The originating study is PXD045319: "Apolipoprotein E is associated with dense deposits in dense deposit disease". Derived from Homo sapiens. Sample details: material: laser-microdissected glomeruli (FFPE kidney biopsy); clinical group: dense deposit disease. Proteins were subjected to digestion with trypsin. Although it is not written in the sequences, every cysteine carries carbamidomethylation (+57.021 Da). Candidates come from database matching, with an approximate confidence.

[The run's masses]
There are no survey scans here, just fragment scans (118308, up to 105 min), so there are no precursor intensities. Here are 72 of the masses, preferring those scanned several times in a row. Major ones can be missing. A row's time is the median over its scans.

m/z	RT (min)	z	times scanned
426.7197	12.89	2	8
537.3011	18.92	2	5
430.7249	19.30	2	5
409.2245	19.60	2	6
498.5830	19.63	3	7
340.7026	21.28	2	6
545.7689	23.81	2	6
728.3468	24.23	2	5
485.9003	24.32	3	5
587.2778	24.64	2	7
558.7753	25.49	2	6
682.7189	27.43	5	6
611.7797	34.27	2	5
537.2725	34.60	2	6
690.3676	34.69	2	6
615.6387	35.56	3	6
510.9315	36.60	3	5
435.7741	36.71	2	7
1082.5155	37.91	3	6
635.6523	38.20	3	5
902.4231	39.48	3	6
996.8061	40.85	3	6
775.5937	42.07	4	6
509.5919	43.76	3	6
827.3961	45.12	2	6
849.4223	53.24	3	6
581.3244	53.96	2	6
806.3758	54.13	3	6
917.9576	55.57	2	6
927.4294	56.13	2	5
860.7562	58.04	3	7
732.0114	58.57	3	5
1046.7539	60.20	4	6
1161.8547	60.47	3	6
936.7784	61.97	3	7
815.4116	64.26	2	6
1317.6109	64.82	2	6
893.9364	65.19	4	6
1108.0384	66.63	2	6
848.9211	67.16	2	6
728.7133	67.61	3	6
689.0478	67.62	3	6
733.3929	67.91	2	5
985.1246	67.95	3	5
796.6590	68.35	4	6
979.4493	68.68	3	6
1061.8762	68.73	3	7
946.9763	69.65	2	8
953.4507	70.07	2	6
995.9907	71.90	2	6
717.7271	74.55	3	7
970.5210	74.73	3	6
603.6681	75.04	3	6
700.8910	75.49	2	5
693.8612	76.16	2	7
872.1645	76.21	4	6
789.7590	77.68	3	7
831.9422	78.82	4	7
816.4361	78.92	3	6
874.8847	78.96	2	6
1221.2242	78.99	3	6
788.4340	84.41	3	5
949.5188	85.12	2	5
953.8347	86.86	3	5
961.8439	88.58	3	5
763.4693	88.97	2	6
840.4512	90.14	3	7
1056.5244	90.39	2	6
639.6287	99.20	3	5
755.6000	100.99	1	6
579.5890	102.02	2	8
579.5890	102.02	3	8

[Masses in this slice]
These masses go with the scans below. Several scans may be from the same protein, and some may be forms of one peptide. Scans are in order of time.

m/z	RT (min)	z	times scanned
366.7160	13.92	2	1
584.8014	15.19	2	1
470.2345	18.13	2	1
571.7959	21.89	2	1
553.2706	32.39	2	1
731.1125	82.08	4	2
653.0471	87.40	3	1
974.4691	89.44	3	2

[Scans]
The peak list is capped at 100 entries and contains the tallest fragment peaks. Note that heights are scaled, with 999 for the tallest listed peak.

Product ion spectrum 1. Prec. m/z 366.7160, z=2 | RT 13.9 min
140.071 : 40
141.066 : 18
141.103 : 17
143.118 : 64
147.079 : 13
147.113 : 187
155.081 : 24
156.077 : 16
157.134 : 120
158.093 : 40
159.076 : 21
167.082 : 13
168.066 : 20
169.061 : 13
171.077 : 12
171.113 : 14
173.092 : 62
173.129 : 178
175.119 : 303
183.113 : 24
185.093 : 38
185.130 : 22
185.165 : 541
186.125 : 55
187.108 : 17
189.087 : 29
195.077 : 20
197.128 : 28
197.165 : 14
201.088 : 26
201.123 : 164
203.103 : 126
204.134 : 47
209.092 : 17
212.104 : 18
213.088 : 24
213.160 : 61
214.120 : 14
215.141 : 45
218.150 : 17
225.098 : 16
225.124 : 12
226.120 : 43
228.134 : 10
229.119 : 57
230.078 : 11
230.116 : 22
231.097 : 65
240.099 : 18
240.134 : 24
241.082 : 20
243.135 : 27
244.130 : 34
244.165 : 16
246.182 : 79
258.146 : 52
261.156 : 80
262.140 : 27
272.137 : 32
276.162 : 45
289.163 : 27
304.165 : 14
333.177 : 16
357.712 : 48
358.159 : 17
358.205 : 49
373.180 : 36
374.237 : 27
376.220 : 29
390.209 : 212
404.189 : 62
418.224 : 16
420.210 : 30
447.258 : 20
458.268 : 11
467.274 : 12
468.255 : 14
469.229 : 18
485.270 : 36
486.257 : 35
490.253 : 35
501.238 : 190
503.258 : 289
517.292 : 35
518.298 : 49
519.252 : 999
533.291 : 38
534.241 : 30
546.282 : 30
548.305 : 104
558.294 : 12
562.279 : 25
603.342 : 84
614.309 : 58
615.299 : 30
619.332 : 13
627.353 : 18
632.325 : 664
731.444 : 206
ID: LATATGAK
Estimated confidence: highly likely
From: WD repeat-containing protein 11 (WDR11, Q9BZH6)
Peaks accounted for: 147.113 = y1 | 201.123 = y2-NH3 | 157.134 = a2 | 548.305 = y6 | 258.146 = y3-NH3 | 358.205 = parent-NH3^2 | 357.712 = parent-H2O^2 | 376.220 = y4 | 185.130 = b2 | 447.258 = y5 | 218.150 = y2

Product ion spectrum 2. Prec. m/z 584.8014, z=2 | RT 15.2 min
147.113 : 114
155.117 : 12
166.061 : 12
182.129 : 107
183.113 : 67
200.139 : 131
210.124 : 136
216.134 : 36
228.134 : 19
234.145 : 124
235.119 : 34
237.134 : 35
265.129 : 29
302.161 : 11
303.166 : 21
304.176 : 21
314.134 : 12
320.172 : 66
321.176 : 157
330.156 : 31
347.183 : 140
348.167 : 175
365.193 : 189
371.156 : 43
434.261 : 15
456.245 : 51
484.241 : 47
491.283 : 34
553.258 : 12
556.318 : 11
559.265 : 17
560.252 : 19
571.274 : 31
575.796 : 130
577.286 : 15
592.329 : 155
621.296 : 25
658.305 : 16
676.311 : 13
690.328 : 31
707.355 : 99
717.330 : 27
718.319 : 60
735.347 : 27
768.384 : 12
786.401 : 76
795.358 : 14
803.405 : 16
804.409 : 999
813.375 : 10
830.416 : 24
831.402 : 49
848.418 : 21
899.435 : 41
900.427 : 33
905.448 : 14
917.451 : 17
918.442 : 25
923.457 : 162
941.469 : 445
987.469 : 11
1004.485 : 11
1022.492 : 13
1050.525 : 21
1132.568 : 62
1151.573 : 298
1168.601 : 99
ID: QVHPDTGISSK
Estimated confidence: almost certain
From: Histone H2B type 1-H (H2BC9, Q93079) (or a close relative)
Peaks accounted for: 804.409 = y8 | 941.469 = y9 | 365.193 = b3 | 348.167 = b3-NH3 | 923.457 = y9-H2O | 321.176 = y3 | 592.329 = y6 | 347.183 = b3-H2O | 210.124 = b2-H2O | 200.139 = a2 | 575.796 = parent-H2O^2 | 234.145 = y2 | 147.113 = y1 | 707.355 = y7 | 1168.601 = parent | 786.401 = y8-H2O | 718.319 = b7-NH3 | 831.402 = b8-NH3 | 484.241 = int. PDTGI | 371.156 = int. PDTG | 216.134 = y2-H2O | 237.134 = int. VH | 491.283 = y5 | 235.119 = int. HP | 571.274 = int. PDTGIS | 690.328 = y7-NH3 | 735.347 = b7 | 717.330 = b7-H2O | 830.416 = b8-H2O | 848.418 = b8 | 303.166 = y3-H2O | 228.134 = b2 | 560.252 = b5-NH3 | 917.451 = b9-H2O | 559.265 = b5-H2O | 434.261 = y4 | 1022.492 = b10 | 314.134 = int. PDT | 1004.485 = b10-H2O

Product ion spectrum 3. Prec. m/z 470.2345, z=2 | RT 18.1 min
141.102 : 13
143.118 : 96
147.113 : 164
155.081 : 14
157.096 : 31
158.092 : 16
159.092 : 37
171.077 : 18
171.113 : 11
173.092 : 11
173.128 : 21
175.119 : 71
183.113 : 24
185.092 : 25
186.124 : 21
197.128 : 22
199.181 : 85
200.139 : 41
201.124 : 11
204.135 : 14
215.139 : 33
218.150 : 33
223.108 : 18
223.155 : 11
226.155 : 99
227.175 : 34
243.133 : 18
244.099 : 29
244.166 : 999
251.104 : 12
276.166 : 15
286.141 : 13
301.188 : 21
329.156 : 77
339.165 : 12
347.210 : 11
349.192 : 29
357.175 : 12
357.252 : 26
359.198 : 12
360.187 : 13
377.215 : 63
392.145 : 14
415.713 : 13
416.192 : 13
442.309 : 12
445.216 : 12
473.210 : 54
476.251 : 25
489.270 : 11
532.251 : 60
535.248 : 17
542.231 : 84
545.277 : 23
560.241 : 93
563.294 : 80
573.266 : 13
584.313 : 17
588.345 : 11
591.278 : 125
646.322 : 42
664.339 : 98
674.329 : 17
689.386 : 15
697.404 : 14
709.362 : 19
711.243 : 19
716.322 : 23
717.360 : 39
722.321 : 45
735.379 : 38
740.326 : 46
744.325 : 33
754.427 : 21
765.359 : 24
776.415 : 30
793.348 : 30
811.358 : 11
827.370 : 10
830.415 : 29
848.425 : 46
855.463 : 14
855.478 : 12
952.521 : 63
ID: GK(+14.02)FEDMAK
Estimated confidence: highly likely
From: High mobility group protein B1 (HMGB1, P09429) (or a close relative)
Peaks accounted for: 147.113 = y1 | 591.278 = b5 | 740.326 = y6 | 722.321 = b6 | 200.139 = b2 | 218.150 = y2 | 793.348 = b7 | 349.192 = y3 | 476.251 = b4 | 765.359 = a7 | 183.113 = b2-NH3 | 573.266 = b5-H2O | 201.124 = y2-NH3 | 347.210 = b3

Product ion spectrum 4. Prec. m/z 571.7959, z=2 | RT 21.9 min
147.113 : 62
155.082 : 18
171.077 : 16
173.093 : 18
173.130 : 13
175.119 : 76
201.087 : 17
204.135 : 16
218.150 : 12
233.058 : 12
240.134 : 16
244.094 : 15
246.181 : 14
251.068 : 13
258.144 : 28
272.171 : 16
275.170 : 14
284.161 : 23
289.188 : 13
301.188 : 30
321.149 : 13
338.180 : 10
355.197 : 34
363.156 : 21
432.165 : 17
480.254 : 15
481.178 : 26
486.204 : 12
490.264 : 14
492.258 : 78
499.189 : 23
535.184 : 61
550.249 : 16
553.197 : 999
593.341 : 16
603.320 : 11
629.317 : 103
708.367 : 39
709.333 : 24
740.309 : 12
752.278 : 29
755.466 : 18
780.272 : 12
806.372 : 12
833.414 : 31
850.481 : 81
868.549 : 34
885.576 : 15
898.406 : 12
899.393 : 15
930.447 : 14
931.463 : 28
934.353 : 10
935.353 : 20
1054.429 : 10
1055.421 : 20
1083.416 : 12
ID: YEK(+14.02)DIAAYR
Estimated confidence: about even
From: High mobility group protein B1 (HMGB1, P09429) (or a close relative), if the peptide is right
Peaks accounted for: 850.481 = y7 | 175.119 = y1 | 708.367 = y6 | 550.249 = b4 | 593.341 = y5 | 480.254 = y4 | 490.264 = y8^2 | 338.180 = y2

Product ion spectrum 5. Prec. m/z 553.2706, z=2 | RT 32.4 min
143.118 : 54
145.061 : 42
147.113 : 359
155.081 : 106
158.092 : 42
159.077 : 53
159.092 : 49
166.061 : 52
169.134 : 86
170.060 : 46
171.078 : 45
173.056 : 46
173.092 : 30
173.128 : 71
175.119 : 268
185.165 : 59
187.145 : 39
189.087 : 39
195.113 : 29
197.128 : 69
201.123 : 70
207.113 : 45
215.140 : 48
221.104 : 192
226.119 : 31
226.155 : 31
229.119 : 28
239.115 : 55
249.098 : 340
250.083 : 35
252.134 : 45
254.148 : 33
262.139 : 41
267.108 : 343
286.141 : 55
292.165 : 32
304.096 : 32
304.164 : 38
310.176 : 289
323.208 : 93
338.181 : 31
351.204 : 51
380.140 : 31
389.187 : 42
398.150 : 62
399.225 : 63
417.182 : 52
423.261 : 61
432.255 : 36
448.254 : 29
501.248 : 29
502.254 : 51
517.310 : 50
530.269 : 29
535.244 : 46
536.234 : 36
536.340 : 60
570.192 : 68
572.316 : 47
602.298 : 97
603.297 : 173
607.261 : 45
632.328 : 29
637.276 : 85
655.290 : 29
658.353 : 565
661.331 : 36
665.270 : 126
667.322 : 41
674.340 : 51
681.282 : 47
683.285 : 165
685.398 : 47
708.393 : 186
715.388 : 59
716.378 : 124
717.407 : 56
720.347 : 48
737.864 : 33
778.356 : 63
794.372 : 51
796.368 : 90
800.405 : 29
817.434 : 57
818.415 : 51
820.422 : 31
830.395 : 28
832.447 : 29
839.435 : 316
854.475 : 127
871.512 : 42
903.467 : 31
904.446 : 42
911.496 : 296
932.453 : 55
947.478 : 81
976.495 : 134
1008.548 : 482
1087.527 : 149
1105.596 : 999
ID: EHMGDILYK
Estimated confidence: almost certain
From: V-type proton ATPase catalytic subunit A (ATP6V1A, P38606)
Peaks accounted for: 147.113 = y1 | 267.108 = b2 | 249.098 = b2-H2O | 839.435 = y7 | 310.176 = y2 | 708.393 = y6 | 683.285 = b6 | 976.495 = y8 | 665.270 = b6-H2O | 796.368 = b7 | 570.192 = b5 | 778.356 = b7-H2O | 399.225 = int. GDIL | 398.150 = b3 | 423.261 = y3 | 536.340 = y4 | 286.141 = int. GDI | 239.115 = a2 | 417.182 = int. MGDI | 292.165 = y2-H2O | 304.096 = int. MGD | 380.140 = b3-H2O | 655.290 = a6

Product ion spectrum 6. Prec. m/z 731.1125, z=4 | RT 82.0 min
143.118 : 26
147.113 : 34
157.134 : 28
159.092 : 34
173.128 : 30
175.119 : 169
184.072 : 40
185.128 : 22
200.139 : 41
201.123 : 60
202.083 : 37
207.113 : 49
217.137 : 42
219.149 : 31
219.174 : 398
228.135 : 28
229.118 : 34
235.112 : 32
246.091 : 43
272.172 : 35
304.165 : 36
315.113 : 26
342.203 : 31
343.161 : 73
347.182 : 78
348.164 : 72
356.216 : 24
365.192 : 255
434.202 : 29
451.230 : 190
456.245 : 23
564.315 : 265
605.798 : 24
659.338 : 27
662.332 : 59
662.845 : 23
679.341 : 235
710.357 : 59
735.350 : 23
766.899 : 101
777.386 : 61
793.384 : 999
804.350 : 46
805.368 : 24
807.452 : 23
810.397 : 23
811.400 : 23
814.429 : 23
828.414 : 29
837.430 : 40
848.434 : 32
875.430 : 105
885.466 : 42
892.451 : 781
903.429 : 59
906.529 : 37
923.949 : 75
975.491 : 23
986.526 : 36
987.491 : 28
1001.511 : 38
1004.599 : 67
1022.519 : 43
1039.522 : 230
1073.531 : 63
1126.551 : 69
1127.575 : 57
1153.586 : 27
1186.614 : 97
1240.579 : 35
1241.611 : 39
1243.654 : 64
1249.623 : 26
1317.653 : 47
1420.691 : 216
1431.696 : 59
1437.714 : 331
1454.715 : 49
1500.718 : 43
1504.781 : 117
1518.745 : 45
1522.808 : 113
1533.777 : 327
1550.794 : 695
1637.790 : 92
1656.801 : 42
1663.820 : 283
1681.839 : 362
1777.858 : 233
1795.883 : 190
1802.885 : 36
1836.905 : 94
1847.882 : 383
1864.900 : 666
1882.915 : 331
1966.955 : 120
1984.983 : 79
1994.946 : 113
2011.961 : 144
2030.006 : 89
Against scan 2, this peptide measures about 1752.83 Da heavier. Shared peaks include that scan's b2, b3 and b8.
ID: QVHPDTGISSK(+28.03)AMGIMNSFVNDIFER
Estimated confidence: more likely than not
From: Histone H2B type 1-H (H2BC9, Q93079) (or a close relative), if the peptide is right
Peaks accounted for: 793.384 = y6 | 892.451 = y7 | 1550.794 = b15 | 1864.900 = b18-H2O | 1681.839 = b16 | 1437.714 = b14 | 1882.915 = b18 | 1533.777 = b15-NH3 | 1663.820 = b16-H2O | 564.315 = y4 | 365.192 = b3 | 679.341 = y5 | 1777.858 = b17-H2O | 1039.522 = y8 | 1420.691 = b14-NH3 | 1795.883 = b17 | 451.230 = y3 | 175.119 = y1 | 2011.961 = b19-H2O | 1522.808 = a15 | 875.430 = y7-NH3 | 766.899 = b15-H2O^2 | 347.182 = b3-H2O | 343.161 = int. NDI | 348.164 = b3-NH3 | 1126.551 = y9 | 201.123 = int. IS | 710.357 = b20^3 | 246.091 = int. MN | 200.139 = a2 | 184.072 = int. NS-H2O | 202.083 = int. NS | 304.165 = y2 | 229.118 = int. DI | 848.434 = b8 | 173.128 = int. IS-CO | 434.202 = y3-NH3 | 228.135 = b2

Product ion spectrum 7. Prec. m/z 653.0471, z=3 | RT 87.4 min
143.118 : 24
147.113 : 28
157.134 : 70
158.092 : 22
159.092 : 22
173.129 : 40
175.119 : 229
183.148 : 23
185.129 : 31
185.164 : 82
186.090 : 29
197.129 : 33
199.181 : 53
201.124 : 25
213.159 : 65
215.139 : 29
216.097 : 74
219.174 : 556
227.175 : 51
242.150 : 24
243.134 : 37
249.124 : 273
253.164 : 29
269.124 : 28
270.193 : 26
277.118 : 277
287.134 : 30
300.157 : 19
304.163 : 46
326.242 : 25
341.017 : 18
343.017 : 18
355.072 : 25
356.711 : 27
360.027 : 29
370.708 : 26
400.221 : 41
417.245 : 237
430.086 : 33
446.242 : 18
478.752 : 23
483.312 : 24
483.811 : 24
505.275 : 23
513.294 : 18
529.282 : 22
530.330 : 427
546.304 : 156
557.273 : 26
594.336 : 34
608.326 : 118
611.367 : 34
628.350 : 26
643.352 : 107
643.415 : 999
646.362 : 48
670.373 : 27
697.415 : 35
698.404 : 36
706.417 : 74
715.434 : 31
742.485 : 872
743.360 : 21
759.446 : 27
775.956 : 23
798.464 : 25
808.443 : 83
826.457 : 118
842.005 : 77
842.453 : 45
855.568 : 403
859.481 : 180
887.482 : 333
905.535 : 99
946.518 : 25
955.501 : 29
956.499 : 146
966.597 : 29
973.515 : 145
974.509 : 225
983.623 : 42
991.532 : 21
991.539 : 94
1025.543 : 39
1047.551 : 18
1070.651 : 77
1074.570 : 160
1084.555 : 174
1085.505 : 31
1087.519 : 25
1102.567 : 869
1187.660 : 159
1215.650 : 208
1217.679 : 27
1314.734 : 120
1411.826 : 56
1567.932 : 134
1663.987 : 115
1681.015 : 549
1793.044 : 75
ID: FEIRPPFSQLVLLLER
Estimated confidence: almost certain
From: Platelet-derived growth factor receptor beta (PDGFRB, P09619)
Peaks accounted for: 643.415 = y5 | 742.485 = y6 | 1102.567 = b9 | 1681.015 = y14 | 530.330 = y4 | 855.568 = y7 | 887.482 = b7 | 277.118 = b2 | 249.124 = a2 | 417.245 = y3 | 175.119 = y1 | 974.509 = b8 | 1215.650 = b10 | 859.481 = a7 | 1084.555 = b9-H2O | 1074.570 = a9 | 1187.660 = a10 | 546.304 = b4 | 956.499 = b8-H2O | 1567.932 = y13 | 1314.734 = b11 | 608.326 = b10^2 | 1663.987 = y14-NH3 | 643.352 = b5 | 905.535 = y15^2 | 185.164 = int. LV-CO | 1070.651 = y9 | 1793.044 = y15-NH3 | 706.417 = y12^2 | 216.097 = int. SQ | 213.159 = int. LV | 1411.826 = y12 | 199.181 = int. LL-CO | 227.175 = int. LL | 304.163 = y2 | 983.623 = y8 | 400.221 = y3-NH3 | 243.134 = int. EI | 697.415 = y12-H2O^2 | 287.134 = y2-NH3 | 966.597 = y8-NH3 | 215.139 = int. EI-CO | 270.193 = int. IR | 370.708 = b6^2 | 557.273 = int. PPFSQ | 326.242 = int. LVL | 946.518 = a8 | 242.150 = int. QL | 483.811 = y8-H2O^2 iso1 | 483.312 = y8-H2O^2 | 775.956 = y13-NH3^2 | 478.752 = b8-H2O^2 | 529.282 = b4-NH3 | 158.092 = y1-NH3

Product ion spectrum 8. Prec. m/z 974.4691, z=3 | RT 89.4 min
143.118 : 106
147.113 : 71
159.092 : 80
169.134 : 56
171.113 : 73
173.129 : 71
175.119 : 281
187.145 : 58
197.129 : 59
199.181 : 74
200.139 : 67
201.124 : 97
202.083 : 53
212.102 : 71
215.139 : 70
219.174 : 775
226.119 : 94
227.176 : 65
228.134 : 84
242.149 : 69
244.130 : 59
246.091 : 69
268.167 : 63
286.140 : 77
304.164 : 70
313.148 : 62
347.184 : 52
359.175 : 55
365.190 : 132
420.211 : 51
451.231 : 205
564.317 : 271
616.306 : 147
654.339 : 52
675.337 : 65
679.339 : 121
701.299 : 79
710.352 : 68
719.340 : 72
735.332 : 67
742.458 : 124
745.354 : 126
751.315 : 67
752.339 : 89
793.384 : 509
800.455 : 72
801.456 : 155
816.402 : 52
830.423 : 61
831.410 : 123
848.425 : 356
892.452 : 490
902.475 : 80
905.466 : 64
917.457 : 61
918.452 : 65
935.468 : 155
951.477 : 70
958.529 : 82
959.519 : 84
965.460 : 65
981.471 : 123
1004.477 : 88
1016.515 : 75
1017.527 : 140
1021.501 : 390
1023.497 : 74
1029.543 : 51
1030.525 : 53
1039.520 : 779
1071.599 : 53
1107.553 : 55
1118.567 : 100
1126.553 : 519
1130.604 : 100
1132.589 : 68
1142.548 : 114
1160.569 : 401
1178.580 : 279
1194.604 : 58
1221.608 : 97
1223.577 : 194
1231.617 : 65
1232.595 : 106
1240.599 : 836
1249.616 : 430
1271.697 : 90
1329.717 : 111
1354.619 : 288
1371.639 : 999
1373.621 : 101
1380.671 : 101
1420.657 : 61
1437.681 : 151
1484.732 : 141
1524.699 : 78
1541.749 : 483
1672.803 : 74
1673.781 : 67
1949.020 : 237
Compared with scan 2, the neutral mass is about 1752.80 Da heavier. Shared peaks include that scan's b2, b3 and b8.
ID: QVHPDTGISSK(+27.99)AMGIMNSFVNDIFER
Estimated confidence: highly likely
From: Histone H2B type 1-H (H2BC9, Q93079) (or a close relative)
Peaks accounted for: 1371.639 = y11 | 1240.599 = y10 | 1039.520 = y8 | 1126.553 = y9 | 793.384 = y6 | 892.452 = y7 | 1541.749 = y13 | 1249.616 = b12 | 1160.569 = b11-H2O | 1021.501 = y8-H2O | 848.425 = b8 | 1354.619 = y11-NH3 | 175.119 = y1 | 1178.580 = b11 | 564.317 = y4 | 451.231 = y3 | 1223.577 = y10-NH3 | 935.468 = b9 | 1437.681 = b14 | 616.306 = b12-H2O^2 | 1484.732 = y12 | 365.190 = b3 | 831.410 = b8-NH3 | 679.339 = y5 | 143.118 = int. GI-CO | 1232.595 = b12-NH3 | 1380.671 = b13 | 201.124 = int. IS | 226.119 = y3^2 | 1004.477 = b10-H2O | 228.134 = b2 | 1524.699 = y13-NH3 | 171.113 = int. GI | 719.340 = b14^2 | 173.129 = int. IS-CO | 304.164 = y2 | 246.091 = int. MN | 200.139 = a2 | 1231.617 = b12-H2O | 1420.657 = b14-NH3 | 830.423 = b8-H2O | 917.457 = b9-H2O | 244.130 = int. SK(+27.99) | 359.175 = int. K(+27.99)AM | 202.083 = int. NS | 347.184 = b3-H2O

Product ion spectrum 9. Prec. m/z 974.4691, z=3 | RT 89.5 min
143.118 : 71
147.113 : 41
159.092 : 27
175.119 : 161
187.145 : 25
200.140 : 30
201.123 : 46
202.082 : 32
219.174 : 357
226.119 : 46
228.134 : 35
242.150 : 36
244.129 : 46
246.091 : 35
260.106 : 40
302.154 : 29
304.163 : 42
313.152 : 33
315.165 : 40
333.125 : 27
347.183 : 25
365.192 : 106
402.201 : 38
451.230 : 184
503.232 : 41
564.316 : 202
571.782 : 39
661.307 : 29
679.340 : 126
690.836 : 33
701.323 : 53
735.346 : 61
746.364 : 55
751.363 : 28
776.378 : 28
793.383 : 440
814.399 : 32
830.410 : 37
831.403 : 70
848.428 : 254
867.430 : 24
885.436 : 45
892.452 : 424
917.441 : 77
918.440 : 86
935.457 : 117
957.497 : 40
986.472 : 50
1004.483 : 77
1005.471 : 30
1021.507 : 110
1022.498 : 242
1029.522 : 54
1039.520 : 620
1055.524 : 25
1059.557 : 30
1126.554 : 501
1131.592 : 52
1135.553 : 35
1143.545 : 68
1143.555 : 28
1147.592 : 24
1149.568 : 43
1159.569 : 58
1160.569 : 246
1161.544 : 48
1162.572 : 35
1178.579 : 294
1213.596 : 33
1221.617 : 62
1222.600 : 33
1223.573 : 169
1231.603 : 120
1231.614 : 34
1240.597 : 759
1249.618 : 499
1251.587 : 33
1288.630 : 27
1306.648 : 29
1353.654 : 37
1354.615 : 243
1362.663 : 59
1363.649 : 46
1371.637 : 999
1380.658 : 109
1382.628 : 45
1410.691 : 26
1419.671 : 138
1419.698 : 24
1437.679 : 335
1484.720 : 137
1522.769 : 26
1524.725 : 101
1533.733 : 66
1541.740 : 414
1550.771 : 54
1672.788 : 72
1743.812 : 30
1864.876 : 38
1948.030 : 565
The same precursor as scan 8 and at about the same time. The peaks in common include that scan's y6, y7, y8, y9, y10, y11, y12 and y13.
ID: QVHPDTGISSK(+27.99)AMGIMNSFVNDIFER
Estimated confidence: highly likely
From: Histone H2B type 1-H (H2BC9, Q93079) (or a close relative)
Peaks accounted for: 1371.637 = y11 | 1240.597 = y10 | 1039.520 = y8 | 1126.554 = y9 | 1249.618 = b12 | 793.383 = y6 | 892.452 = y7 | 1541.740 = y13 | 1437.679 = b14 | 1178.579 = b11 | 848.428 = b8 | 1160.569 = b11-H2O | 1354.615 = y11-NH3 | 1022.498 = b10 | 564.316 = y4 | 451.230 = y3 | 1223.573 = y10-NH3 | 175.119 = y1 | 1419.671 = b14-H2O | 1484.720 = y12 | 679.340 = y5 | 1231.603 = b12-H2O | 935.457 = b9 | 1021.507 = y8-H2O | 1380.658 = b13 | 365.192 = b3 | 1524.725 = y13-NH3 | 918.440 = b9-NH3 | 917.441 = b9-H2O | 1004.483 = b10-H2O | 1672.788 = y14 | 831.403 = b8-NH3 | 1533.733 = b15-NH3 | 1221.617 = a12 | 735.346 = b7 | 1550.771 = b15 | 1161.544 = b11-NH3 | 201.123 = int. IS | 226.119 = y3^2 | 244.129 = int. SK(+27.99) | 304.163 = y2 | 503.232 = b10-NH3^2 | 315.165 = int. SK(+27.99)A | 260.106 = int. AMG | 1864.876 = b18-H2O | 402.201 = int. SSK(+27.99)A | 830.410 = b8-H2O | 228.134 = b2 | 246.091 = int. MN | 690.836 = b13^2 | 202.082 = int. NS | 200.140 = a2 | 1005.471 = b10-NH3 | 1743.812 = y15 | 302.154 = int. MGI | 333.125 = int. MNS | 1522.769 = a15 | 347.183 = b3-H2O

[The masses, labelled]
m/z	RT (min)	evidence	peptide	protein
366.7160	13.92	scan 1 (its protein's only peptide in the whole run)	LATATGAK	WDR11 (rests on one peptide)
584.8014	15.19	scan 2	QVHPDTGISSK	H2BC9 (or a close relative)
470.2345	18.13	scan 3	GK(+14.02)FEDMAK	HMGB1 (or a close relative)
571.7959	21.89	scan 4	YEK(+14.02)DIAAYR (only a guess)	HMGB1 (or a close relative), if the peptide is right
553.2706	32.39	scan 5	EHMGDILYK	ATP6V1A
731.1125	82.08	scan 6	QVHPDTGISSK(+28.03)AMGIMNSFVNDIFER (uncertain)	H2BC9 (or a close relative), if the peptide is right
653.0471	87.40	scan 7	FEIRPPFSQLVLLLER	PDGFRB
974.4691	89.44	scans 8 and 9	QVHPDTGISSK(+27.99)AMGIMNSFVNDIFER	H2BC9 (or a close relative)

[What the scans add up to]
- Scans 2, 8 and 9: 2 peptides of Histone H2B type 1-H (H2BC9, Q93079). These scans cover residues 48-73 of its 126 residues. Each could also come from a close relative. Scan 6 may belong here too.